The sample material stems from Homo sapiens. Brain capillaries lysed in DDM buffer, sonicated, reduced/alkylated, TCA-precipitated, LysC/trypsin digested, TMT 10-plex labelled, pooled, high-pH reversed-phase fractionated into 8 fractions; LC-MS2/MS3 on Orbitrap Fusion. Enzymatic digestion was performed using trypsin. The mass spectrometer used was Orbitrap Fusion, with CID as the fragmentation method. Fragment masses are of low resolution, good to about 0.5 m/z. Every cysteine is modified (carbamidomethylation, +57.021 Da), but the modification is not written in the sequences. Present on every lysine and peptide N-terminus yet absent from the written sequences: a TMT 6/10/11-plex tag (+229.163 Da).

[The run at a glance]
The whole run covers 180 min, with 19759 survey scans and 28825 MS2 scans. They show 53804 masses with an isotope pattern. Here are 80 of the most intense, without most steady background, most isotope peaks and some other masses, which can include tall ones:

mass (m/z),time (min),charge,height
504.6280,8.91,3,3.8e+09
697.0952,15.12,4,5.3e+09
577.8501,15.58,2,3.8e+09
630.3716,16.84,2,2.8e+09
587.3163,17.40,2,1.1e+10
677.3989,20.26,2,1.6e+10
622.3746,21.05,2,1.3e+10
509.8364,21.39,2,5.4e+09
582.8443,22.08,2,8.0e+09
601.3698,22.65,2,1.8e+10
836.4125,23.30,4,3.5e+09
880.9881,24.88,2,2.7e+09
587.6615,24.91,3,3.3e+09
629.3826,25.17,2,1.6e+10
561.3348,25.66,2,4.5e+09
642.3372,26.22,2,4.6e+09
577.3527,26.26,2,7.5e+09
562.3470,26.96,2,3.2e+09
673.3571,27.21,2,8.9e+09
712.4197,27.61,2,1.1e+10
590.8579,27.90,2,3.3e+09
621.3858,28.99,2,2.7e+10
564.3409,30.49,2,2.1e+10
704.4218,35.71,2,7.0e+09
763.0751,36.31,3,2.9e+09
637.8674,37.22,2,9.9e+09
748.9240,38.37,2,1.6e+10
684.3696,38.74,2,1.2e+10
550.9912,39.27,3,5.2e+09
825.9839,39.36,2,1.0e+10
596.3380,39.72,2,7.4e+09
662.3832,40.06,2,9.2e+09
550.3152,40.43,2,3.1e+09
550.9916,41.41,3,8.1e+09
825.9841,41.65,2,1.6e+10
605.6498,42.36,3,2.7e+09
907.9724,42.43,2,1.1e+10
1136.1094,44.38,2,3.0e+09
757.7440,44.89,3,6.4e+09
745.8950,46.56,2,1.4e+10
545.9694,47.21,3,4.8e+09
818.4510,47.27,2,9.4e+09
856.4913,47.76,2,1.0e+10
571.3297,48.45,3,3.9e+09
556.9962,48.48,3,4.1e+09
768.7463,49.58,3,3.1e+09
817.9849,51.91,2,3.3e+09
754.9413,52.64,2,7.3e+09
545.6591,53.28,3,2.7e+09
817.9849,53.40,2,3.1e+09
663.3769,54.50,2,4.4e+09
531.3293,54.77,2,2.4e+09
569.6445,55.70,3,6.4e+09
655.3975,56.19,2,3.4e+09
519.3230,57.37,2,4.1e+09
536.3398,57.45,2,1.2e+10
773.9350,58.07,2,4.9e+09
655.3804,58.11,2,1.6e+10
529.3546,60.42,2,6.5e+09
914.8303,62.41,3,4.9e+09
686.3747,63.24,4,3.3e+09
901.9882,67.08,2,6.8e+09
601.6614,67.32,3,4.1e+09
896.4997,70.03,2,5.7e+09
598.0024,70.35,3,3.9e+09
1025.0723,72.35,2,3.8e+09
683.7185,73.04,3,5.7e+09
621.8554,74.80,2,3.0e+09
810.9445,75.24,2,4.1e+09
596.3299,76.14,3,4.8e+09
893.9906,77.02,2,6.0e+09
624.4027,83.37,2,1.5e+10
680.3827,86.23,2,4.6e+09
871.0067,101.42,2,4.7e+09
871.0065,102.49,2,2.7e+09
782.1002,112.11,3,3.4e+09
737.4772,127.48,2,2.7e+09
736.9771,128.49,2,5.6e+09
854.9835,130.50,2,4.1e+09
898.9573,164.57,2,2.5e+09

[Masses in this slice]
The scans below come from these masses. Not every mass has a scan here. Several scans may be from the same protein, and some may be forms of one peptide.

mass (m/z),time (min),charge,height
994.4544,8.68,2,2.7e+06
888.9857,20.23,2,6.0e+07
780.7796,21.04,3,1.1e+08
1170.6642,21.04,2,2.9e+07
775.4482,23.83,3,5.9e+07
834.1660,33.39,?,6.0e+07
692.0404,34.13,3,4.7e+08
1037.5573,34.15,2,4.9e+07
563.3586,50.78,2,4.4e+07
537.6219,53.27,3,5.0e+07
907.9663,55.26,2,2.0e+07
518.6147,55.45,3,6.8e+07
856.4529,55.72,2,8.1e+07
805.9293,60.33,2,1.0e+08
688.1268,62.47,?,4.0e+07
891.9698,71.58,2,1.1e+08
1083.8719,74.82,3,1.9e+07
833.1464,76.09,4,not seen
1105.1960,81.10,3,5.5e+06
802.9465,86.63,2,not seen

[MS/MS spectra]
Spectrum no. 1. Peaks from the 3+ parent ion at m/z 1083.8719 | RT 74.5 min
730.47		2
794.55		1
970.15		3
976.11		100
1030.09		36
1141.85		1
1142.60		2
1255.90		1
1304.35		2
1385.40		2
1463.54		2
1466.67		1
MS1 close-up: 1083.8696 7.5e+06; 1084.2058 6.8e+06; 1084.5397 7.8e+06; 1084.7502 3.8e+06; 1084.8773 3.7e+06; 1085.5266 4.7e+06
Rank 1: GLPGPPGAPGPQGFQGPP[Oxidation]GEPGEPGASGPMGPR [10%]; or GLPGPPGAPGPQGFQGPPGEPGEP[Oxidation]GASGPMGPR [10%]; or GLPGPPGAPGPQGFQGPPGEP[Oxidation]GEPGASGPMGPR [10%]
Matched peaks for the first candidate: nothing assigned

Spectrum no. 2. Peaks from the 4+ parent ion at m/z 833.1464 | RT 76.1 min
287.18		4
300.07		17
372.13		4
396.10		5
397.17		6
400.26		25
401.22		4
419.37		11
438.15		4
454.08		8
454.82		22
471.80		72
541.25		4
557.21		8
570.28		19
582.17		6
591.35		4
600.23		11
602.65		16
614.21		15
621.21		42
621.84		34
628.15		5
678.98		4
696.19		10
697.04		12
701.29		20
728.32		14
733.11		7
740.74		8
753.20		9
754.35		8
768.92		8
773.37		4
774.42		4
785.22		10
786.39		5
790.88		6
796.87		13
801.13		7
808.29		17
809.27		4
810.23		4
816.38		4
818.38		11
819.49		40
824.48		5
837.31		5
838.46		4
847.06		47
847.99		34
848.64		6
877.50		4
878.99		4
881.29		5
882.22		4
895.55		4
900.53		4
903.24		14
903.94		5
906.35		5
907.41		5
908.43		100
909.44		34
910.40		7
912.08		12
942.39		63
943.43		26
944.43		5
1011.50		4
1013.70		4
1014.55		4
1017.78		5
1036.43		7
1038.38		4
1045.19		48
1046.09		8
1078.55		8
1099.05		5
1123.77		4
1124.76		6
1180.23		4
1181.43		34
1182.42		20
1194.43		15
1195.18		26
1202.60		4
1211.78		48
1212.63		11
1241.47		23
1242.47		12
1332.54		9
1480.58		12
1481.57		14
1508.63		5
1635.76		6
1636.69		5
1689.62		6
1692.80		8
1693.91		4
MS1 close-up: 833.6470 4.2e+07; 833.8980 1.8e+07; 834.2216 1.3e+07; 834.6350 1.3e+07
Rank 1: GLP[Oxidation]GPP[Oxidation]GAP[Oxidation]GPQGFQGPP[Oxidation]GEP[Oxidation]GEP[Oxidation]GASGPMGPR [35%]
Matched peaks: b8 = 908.43, y10++ = 471.80, y10 = 942.39, b20++ = 1045.19, y25++ = 1211.78, b16++ = 847.06, y13++ = 621.21, y17++ = 819.49, b8 13C = 909.44, y10 13C = 943.43, b2 = 400.26, y13 = 1241.47, b8++ = 454.82, y7 = 701.29, b4 = 570.28, y6 = 614.21, b23++ = 1194.43, y19++ = 912.08, y13 13C = 1242.47, b7++ = 419.37, b15++ = 818.38, y28++ = 1332.54, y5 = 557.21, b16 = 1692.80, b10 = 1078.55, b15 = 1635.76, b15 13C = 1636.69, b2 13C = 401.22, b17++ = 895.55, a2 = 372.13, b16 13C = 1693.91, b1 = 287.18

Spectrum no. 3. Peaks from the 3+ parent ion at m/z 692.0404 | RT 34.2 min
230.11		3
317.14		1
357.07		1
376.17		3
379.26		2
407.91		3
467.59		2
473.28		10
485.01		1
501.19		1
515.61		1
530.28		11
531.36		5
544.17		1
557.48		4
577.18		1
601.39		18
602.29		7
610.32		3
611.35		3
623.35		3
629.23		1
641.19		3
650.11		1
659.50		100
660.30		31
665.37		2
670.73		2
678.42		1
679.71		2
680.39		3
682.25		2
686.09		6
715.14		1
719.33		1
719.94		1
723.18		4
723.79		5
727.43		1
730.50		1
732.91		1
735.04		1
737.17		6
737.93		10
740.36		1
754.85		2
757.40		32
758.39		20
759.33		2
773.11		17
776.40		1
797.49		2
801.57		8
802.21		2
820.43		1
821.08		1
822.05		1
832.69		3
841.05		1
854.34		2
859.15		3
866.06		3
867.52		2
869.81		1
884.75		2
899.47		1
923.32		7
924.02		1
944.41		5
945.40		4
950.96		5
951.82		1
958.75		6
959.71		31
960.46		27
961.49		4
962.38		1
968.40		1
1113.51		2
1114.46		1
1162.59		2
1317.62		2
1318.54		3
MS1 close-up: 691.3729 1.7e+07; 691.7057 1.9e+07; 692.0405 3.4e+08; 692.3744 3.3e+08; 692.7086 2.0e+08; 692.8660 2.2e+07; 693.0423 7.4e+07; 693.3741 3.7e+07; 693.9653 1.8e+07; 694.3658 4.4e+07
Rank 1: GGP[Oxidation]GSRGFP[Oxidation]GADGVAGPK [30%]
Matched peaks: y12++ or b12++ = 659.50, b6 or y6 = 757.40, y4 = 601.39, b15++ = 773.11, y3 = 530.28, y2 = 473.28, b16++ = 801.57, y4 13C = 602.29, p-H2O+++ = 686.09, b8-NH3 = 944.41, y16++ = 866.06, y1 = 376.17, b7++ = 407.91

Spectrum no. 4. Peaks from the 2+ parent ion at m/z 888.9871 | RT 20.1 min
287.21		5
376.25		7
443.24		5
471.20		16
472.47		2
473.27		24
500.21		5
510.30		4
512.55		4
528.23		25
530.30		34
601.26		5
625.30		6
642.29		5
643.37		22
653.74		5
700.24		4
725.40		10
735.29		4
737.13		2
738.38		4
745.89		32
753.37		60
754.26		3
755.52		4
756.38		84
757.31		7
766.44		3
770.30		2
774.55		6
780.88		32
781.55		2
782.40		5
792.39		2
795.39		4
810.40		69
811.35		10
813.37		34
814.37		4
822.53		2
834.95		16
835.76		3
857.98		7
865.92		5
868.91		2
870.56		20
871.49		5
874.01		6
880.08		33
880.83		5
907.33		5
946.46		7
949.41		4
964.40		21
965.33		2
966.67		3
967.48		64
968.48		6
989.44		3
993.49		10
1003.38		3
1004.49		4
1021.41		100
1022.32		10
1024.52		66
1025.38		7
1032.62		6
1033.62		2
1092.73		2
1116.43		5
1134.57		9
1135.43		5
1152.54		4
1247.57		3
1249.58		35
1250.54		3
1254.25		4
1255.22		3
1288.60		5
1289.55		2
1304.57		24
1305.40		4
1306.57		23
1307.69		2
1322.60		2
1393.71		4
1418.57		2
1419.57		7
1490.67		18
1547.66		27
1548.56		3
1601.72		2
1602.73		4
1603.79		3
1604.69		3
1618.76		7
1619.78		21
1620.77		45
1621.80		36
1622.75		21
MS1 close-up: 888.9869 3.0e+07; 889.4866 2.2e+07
Rank 1: GPSGPQGPGGP[Oxidation]P[Oxidation]GPK [90%]
Matched peaks: b10 = 1021.41, y5 = 756.38, b7 = 810.40, y9 = 1024.52, y8 = 967.48, b6 = 753.37, y11 = 1249.58, y3 = 530.30, y6 = 813.37, p-H2O++ = 880.08, y14++ = 745.89, b4 = 528.23, y2 = 473.27, b13 = 1304.57, y12 = 1306.57, y4 = 643.37, b9 = 964.40, y7 = 870.56, y14 = 1490.67, b3 = 471.20, b7 13C = 811.35, a6 = 725.40, a10 = 993.49, b10 13C = 1022.32, b11 = 1134.57, y1 = 376.25, y9 13C = 1025.38, y5 13C = 757.31, b9-H2O = 946.46, y8 13C = 968.48, a3 = 443.24, y7 13C = 871.49, b1 = 287.21, b11 13C = 1135.43, b11-H2O = 1116.43, a4 = 500.21, y12-H2O = 1288.60, y12++ = 653.74, a7 = 782.40, b8 = 907.33, y5-H2O = 738.38, b4-H2O = 510.30, y6-H2O = 795.39, b10-NH3 = 1004.49, b6-H2O = 735.29, y6 13C = 814.37, b13 13C = 1305.40, y10 = 1152.54, y13 = 1393.71, b12 = 1247.57, b10-H2O = 1003.38, y11 13C = 1250.54, b6 13C = 754.26, y12 13C = 1307.69, b7-H2O = 792.39, b9 13C = 965.33

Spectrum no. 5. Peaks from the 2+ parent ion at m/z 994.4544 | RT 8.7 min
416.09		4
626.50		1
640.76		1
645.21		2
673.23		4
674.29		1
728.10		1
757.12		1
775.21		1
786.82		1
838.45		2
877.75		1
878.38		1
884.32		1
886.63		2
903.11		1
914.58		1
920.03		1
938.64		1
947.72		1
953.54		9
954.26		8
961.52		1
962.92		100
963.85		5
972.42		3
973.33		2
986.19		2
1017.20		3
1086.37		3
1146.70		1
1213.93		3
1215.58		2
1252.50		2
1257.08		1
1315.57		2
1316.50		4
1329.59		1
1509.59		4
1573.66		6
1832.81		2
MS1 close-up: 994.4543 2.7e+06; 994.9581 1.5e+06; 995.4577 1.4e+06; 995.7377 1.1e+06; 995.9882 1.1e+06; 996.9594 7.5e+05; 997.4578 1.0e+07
Rank 1: GEP[Oxidation]GSP[Oxidation]GENGAP[Oxidation]GQM[Oxidation]GPR [25%]; or GEP[Oxidation]GSP[Oxidation]GENGAP[Oxidation]GQMGP[Oxidation]R [10%]
Matched peaks for the first candidate: b8-H2O = 954.26, b5 = 673.23, b2 = 416.09, b8 = 972.42, b9 = 1086.37, b8 13C = 973.33, b5 13C = 674.29

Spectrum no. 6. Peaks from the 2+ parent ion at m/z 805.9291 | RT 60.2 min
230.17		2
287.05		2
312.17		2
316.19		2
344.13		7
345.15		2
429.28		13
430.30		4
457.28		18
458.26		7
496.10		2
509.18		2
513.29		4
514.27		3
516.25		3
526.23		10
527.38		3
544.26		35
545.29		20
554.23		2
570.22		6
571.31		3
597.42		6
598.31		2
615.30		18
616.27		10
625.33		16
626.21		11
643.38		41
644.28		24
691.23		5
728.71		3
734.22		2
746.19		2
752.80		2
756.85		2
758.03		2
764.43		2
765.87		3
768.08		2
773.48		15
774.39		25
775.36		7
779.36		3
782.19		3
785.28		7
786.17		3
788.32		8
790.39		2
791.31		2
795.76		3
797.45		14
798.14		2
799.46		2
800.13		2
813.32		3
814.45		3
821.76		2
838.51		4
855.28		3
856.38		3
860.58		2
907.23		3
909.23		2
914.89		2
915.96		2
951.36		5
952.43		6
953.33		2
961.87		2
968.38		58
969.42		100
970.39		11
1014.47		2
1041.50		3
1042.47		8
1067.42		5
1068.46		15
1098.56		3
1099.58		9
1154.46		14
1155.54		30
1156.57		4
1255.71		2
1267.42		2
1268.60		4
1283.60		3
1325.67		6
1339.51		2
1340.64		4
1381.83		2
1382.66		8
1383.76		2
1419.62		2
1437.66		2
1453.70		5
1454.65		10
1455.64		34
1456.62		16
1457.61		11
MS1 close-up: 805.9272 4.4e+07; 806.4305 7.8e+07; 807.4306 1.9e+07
Rank 1: GGISVP[Oxidation]GPMGPSGPR [80%]; or GGISVPGPM[Oxidation]GPSGPR [10%]
Matched peaks for the first candidate: y10 = 968.38, b5 = 643.38, b4 = 544.26, b3 = 457.28, a5 = 615.30, b5-H2O = 625.33, y12 = 1154.46, a3 = 429.28, b4-H2O = 526.23, b2 = 344.13, b3 13C = 458.26, y6 = 570.22, y11 = 1067.42, y10-NH3 = 951.36, y5 = 513.29, b4-H2O 13C = 527.38, b10 = 1098.56, a4 = 516.25, y9 = 855.28, y6 13C = 571.31, b9 = 1041.50, b7 = 813.32, b1 = 287.05, y3-NH3 = 312.17, a2 = 316.19

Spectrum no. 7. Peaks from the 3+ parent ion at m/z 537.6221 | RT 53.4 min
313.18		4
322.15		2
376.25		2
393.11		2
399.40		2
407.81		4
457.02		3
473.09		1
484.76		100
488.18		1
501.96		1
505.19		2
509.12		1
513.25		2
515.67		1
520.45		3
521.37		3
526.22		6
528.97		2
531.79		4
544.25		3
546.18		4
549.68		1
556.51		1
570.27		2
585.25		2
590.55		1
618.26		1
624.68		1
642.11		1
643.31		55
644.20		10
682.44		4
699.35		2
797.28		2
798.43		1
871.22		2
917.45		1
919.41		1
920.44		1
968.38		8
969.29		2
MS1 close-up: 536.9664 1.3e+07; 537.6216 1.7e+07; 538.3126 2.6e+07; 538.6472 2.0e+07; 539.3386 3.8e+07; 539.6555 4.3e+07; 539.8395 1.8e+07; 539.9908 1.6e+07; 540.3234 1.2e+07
Rank 1: GGISVPGPM[Oxidation]GPSGPR [75%]; or GGISVP[Oxidation]GPMGPSGPR [15%]; or GGISVPGP[Oxidation]MGPSGPR [10%]
Matched peaks for the first candidate: y10++ = 484.76, b5 = 643.31, b5 13C = 644.20, y10 = 968.38, b4-H2O = 526.22, p-H2O+++ = 531.79, y8++ = 407.81, b4 = 544.25, b9++ = 521.37, y6 = 570.27, y10 13C = 969.29

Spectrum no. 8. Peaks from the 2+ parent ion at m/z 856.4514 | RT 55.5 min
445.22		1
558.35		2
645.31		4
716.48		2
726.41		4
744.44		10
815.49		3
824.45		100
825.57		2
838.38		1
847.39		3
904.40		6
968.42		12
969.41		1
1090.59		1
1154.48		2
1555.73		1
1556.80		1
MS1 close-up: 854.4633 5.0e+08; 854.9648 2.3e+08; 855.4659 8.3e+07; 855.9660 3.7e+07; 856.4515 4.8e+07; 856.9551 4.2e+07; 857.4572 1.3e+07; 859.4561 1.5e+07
Rank 1: TGGISVP[Oxidation]GPMGPSGPR [80%]
Matched peaks: y10 = 968.42, b6 = 744.44, b6-H2O = 726.41, b5 = 645.31, p-H2O++ = 847.39, y12 = 1154.48, a6 = 716.48, b4 = 558.35, y9-NH3 = 838.38, b3 = 445.22, y10 13C = 969.41

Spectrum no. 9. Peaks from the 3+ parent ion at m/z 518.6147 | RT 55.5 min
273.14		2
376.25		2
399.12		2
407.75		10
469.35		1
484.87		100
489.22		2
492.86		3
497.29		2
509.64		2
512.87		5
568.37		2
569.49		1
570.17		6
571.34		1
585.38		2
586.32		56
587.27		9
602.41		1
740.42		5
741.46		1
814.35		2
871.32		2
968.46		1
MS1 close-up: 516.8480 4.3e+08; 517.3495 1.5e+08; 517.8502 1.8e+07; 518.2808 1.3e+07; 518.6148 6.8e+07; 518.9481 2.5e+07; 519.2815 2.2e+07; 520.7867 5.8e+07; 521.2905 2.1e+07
Rank 1: GISVPGPM[Oxidation]GPSGPR [60%]; or GISVPGP[Oxidation]MGPSGPR [30%]
Matched peaks for the first candidate: y10++ = 484.87, b4 = 586.32, y8++ = 407.75, b4 13C = 587.27, y6 = 570.17, b6 = 740.42, b8++ = 492.86, y9 = 871.32, y8 = 814.35, y10 = 968.46, b6 13C = 741.46, y6 13C = 571.34

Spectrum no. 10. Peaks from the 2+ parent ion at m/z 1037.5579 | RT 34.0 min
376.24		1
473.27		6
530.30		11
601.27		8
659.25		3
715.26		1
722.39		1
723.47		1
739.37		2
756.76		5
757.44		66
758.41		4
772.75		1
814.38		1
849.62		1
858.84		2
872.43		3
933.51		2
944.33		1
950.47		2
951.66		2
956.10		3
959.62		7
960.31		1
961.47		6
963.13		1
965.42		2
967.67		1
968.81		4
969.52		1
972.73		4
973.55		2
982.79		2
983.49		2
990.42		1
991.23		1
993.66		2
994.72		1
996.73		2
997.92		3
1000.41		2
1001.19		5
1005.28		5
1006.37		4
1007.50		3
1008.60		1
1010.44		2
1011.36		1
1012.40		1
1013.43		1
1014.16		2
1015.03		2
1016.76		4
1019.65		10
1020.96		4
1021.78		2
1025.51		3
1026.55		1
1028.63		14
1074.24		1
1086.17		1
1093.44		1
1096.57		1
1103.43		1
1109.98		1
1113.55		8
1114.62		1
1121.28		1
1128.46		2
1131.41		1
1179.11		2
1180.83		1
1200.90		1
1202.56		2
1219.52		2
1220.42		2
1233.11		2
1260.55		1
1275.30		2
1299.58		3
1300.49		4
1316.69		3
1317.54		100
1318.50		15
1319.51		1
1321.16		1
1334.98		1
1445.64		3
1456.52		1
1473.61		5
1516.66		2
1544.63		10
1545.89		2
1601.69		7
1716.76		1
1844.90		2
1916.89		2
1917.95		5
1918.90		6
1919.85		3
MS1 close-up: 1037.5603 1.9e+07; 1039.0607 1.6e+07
Rank 1: none found

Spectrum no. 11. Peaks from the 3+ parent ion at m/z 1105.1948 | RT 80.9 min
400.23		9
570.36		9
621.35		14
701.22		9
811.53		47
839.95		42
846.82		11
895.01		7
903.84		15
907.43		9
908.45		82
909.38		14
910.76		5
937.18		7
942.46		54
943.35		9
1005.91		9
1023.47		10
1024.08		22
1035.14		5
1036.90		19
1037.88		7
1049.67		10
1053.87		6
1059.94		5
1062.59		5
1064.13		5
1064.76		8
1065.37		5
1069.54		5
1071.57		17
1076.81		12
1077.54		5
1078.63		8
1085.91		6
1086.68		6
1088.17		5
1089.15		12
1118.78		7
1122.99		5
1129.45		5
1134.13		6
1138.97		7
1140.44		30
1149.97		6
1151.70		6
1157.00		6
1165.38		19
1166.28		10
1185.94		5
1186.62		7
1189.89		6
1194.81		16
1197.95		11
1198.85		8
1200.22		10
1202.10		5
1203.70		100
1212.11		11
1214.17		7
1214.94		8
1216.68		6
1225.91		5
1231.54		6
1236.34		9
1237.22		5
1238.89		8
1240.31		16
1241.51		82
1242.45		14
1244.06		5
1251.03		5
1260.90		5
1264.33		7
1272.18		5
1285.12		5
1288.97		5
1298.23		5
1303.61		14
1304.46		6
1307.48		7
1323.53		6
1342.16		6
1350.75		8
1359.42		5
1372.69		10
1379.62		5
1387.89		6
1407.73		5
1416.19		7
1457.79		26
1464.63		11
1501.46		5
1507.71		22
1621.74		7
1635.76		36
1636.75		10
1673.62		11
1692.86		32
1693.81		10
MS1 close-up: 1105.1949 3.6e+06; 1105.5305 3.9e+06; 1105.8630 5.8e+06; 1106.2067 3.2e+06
Rank 1: GLP[Oxidation]GPP[Oxidation]GAP[Oxidation]GPQGFQGPPGEP[Oxidation]GEP[Oxidation]GASGPMGPR [35%]
Matched peaks: y25++ = 1203.70, y13 = 1241.51, b8 = 908.45, y10 = 942.46, y17++ = 811.53, y18++ = 839.95, b15 = 1635.76, b16 = 1692.86, y31++ = 1457.79, b14 = 1507.71, b20++ = 1036.90, y11 = 1071.57, y19++ = 903.84, y13++ = 621.35, b12 = 1303.61, b8 13C = 909.38, y13 13C = 1242.45, b16++ = 846.82, b16 13C = 1693.81, y29++ = 1372.69, b15 13C = 1636.75, b4 = 570.36, y21++ = 1005.91, b2 = 400.23, y7 = 701.22, y10 13C = 943.35, y26++ = 1238.89, b10 = 1078.63, b27++ = 1350.75, b23++ = 1186.62, y17 = 1621.74, b12 13C = 1304.46

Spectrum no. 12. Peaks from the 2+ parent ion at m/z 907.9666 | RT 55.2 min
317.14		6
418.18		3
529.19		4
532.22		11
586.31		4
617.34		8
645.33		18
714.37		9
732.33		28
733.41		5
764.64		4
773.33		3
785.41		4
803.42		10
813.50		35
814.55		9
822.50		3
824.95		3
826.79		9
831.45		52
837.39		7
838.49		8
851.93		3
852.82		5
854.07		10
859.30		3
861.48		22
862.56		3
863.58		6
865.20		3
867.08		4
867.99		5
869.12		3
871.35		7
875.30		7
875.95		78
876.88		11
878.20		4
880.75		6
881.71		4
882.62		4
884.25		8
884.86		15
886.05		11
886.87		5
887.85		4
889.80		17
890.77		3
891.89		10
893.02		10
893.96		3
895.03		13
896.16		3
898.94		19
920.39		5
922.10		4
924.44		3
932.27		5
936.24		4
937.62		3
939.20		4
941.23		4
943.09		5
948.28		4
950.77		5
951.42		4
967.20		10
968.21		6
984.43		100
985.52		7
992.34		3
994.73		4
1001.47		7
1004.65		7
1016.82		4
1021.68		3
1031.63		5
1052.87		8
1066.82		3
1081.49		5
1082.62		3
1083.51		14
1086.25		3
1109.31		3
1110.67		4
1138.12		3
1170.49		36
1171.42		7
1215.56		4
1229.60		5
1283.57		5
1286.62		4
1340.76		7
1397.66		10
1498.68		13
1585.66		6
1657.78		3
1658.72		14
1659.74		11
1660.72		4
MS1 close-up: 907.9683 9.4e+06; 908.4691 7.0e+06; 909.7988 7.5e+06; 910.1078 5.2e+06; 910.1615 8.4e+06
Rank 1: STGGISVP[Oxidation]GPMGPSGP[Oxidation]R [30%]; or STGGISVP[Oxidation]GPMGP[Oxidation]SGPR [25%]; or STGGISVPGPM[Oxidation]GPSGP[Oxidation]R [10%]; or STGGISVPGPM[Oxidation]GP[Oxidation]SGPR [10%]
Matched peaks for the first candidate: y10 = 984.43, b7 = 831.45, y12 = 1170.49, b7-H2O = 813.50, b6 = 732.33, p-H2O++ = 898.94, b5 = 645.33, y11 = 1083.51, y16 = 1498.68, b4 = 532.22, y15 = 1397.66, a7 = 803.42, b7-H2O 13C = 814.55, b6-H2O = 714.37, a5 = 617.34, y9 = 871.35, y14 = 1340.76, y12 13C = 1171.42, b9 = 1001.47, y10 13C = 985.52, b1 = 317.14, b6 13C = 733.41, b11 = 1229.60, y13 = 1283.57, y6 = 586.31, b12 = 1286.62, y5 = 529.19, b2 = 418.18

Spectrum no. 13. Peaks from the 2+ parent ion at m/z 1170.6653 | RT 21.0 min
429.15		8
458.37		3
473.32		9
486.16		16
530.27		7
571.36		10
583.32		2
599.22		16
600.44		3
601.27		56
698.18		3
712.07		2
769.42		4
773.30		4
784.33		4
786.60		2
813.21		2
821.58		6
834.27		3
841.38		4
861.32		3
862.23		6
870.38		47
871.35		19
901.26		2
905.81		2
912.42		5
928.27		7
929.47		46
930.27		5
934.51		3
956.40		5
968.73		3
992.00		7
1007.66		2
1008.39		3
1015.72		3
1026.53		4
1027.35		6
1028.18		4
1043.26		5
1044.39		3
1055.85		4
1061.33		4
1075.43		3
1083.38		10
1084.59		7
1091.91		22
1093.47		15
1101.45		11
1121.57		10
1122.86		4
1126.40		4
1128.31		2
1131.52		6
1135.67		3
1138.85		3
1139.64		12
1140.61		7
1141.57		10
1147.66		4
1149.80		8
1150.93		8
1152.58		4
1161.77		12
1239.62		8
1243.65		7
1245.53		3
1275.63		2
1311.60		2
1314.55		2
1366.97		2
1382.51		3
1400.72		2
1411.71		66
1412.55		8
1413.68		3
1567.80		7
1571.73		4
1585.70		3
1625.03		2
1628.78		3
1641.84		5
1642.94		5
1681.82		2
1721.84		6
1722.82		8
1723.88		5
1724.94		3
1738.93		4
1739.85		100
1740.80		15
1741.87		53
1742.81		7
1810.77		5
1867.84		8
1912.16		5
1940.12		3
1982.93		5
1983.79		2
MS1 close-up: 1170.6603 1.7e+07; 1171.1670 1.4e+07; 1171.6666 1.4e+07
Rank 1: GAAGLP[Oxidation]GP[Oxidation]KGDRGDAGPK [90%]
Matched peaks: b14 = 1739.85, b11 = 1411.71, y4 = 601.27, y13 = 1741.87, b14++ = 870.38, y7 = 929.47, b5 = 599.22, b4 = 486.16, b14 13C = 1740.80, p-H2O++ = 1161.77, y9 = 1101.45, y9-H2O = 1083.38, a5 = 571.36, y2 = 473.32, b9 = 1239.62, b16 = 1867.84, b11 13C = 1412.55, b3 = 429.15, b14-NH3 = 1722.82, y16++ = 992.00, b12 = 1567.80, y3 = 530.27, y13 13C = 1742.81, b14-H2O = 1721.84, y7-NH3 = 912.42, y15++ = 956.40, y16 = 1982.93, y11 = 1571.73, y6 = 773.30, b7 = 769.42, y8-H2O = 1026.53, y12 = 1628.78, y16 13C = 1983.79, y4-H2O = 583.32

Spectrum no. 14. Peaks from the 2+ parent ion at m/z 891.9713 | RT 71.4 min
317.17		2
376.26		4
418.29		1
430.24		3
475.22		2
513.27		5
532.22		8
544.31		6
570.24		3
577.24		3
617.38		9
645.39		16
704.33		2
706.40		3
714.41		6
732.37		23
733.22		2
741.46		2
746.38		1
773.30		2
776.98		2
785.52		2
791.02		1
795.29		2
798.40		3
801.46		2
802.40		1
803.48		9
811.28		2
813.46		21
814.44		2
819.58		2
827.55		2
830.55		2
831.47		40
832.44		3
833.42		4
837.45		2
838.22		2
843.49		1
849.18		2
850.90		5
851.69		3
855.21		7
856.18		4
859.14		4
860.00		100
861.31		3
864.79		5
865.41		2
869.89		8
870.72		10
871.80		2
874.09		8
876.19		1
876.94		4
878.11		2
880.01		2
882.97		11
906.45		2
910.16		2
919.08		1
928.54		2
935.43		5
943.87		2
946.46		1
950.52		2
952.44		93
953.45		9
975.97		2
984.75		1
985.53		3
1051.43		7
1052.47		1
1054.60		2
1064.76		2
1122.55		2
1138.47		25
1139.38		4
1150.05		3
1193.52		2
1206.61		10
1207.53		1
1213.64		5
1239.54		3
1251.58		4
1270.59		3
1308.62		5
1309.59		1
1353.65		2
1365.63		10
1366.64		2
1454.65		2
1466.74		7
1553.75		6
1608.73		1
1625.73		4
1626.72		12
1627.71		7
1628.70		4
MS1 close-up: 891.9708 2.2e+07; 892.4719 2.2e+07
Rank 1: STGGISVPGPMGPSGPR [99%]
Matched peaks: y10 = 952.44, b7 = 831.47, y12 = 1138.47, b6 = 732.37, b7-H2O = 813.46, b5 = 645.39, p-H2O++ = 882.97, y15 = 1365.63, a7 = 803.48, a5 = 617.38, y10 13C = 953.45, b4 = 532.22, y16 = 1466.74, y11 = 1051.43, b6-H2O = 714.41, y10-NH3 = 935.43, y5 = 513.27, y14 = 1308.62, b11 = 1213.64, y13 = 1251.58, y12 13C = 1139.38, b12 = 1270.59, y6 = 570.24, y8 = 798.40, b9 = 985.53, b7 13C = 832.44, b3 = 475.22, b6 13C = 733.22, y15 13C = 1366.64, b16 = 1608.73, y11 13C = 1052.47, y14 13C = 1309.59

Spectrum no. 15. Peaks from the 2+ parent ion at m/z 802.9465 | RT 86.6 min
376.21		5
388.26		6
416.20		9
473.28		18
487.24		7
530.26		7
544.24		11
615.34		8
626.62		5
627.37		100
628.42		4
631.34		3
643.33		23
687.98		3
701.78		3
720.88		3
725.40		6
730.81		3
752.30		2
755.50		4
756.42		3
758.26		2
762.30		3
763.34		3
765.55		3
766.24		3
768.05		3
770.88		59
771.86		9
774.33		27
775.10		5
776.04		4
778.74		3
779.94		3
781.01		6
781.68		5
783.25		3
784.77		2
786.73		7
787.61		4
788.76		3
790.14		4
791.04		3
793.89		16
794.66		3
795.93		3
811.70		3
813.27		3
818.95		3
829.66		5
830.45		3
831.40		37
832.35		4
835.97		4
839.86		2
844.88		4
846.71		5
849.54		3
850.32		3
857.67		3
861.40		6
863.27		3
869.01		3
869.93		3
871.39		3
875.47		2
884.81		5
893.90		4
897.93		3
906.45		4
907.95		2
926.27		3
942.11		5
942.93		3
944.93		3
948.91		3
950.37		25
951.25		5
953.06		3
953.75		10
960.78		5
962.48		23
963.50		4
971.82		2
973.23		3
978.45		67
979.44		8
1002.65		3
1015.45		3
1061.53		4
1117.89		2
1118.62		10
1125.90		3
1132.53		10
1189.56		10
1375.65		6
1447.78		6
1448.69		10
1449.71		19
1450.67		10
Rank 1: GQ[Deamidated]AGVMGFPGPK [98%]
Matched peaks: y4 = 627.37, b8 = 978.45, y6 or b7 = 831.40, b6 or y5 = 774.33, a8 = 950.37, y7 = 962.48, b5 = 643.33, y2 = 473.28, p-H2O++ = 793.89, b4 = 544.24, y10 = 1189.56, b10 = 1132.53, y9 = 1118.62, b2 = 416.20, b8 13C = 979.44, a5 = 615.34, b3 = 487.24, y3 = 530.26, a2 = 388.26, y1 = 376.21, y4 13C = 628.42, y7 13C = 963.50, y8 = 1061.53, b7-H2O = 813.27

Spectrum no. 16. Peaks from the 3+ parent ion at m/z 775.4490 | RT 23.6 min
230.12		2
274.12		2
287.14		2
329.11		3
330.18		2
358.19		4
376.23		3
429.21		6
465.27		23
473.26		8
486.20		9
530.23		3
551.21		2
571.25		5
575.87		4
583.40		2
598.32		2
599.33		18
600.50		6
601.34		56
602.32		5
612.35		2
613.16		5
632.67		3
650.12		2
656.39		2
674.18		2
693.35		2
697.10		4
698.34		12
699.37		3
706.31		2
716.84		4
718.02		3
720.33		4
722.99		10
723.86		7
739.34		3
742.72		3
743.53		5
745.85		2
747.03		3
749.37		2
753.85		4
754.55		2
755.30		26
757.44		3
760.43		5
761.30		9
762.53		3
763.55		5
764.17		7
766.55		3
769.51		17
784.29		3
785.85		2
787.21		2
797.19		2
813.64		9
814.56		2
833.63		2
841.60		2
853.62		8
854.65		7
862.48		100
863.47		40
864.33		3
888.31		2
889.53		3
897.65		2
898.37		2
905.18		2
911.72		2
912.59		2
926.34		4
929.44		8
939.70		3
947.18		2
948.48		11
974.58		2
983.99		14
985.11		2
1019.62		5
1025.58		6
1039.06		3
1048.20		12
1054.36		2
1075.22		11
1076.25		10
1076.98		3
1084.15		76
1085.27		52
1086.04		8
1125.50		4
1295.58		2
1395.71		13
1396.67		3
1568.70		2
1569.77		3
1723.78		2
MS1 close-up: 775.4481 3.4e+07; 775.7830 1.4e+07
Rank 1: unknown

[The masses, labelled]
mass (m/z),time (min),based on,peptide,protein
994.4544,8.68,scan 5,GEP[Oxidation]GSP[Oxidation]GENGAP[Oxidation]GQM[Oxidation]GPR (only a guess),"COL1A1, if the peptide is right"
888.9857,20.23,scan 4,GPSGPQGPGGP[Oxidation]P[Oxidation]GPK,COL1A1
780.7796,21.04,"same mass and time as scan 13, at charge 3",GAAGLP[Oxidation]GP[Oxidation]KGDRGDAGPK,COL1A1
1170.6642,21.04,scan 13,GAAGLP[Oxidation]GP[Oxidation]KGDRGDAGPK,COL1A1
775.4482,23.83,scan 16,no label,-
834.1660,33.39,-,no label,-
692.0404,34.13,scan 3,GGP[Oxidation]GSRGFP[Oxidation]GADGVAGPK (only a guess),"COL1A1, if the peptide is right"
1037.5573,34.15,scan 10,no label,-
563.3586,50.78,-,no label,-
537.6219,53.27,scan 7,GGISVPGPM[Oxidation]GPSGPR (site uncertain),COL1A1
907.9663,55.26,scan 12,STGGISVP[Oxidation]GPMGPSGP[Oxidation]R (only a guess),"COL1A1, if the peptide is right"
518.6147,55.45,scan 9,GISVPGPM[Oxidation]GPSGPR (site uncertain),COL1A1
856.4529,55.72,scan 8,TGGISVP[Oxidation]GPMGPSGPR (uncertain),"COL1A1, if the peptide is right"
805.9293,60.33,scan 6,GGISVP[Oxidation]GPMGPSGPR (site uncertain),COL1A1
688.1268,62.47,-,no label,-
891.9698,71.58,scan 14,STGGISVPGPMGPSGPR,COL1A1
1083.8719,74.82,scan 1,GLPGPPGAPGPQGFQGPP[Oxidation]GEPGEPGASGPMGPR (only a guess),"COL1A1, if the peptide is right"
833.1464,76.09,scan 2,GLP[Oxidation]GPP[Oxidation]GAP[Oxidation]GPQGFQGPP[Oxidation]GEP[Oxidation]GEP[Oxidation]GASGPMGPR (only a guess),"COL1A1, if the peptide is right"
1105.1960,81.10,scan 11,GLP[Oxidation]GPP[Oxidation]GAP[Oxidation]GPQGFQGPPGEP[Oxidation]GEP[Oxidation]GASGPMGPR (only a guess),"COL1A1, if the peptide is right"
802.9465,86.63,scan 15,GQ[Deamidated]AGVMGFPGPK,COL1A1

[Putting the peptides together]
- Scans 4, 6, 7, 9, 13, 14 and 15: 6 peptides of Collagen alpha-1(I) chain (COL1A1, P02452). These scans cover residues 171-187, 416-430, 575-586 and 734-751 of its 1464 residues. Scans 1, 2, 3, 5, 8, 11 and 12 may belong here too.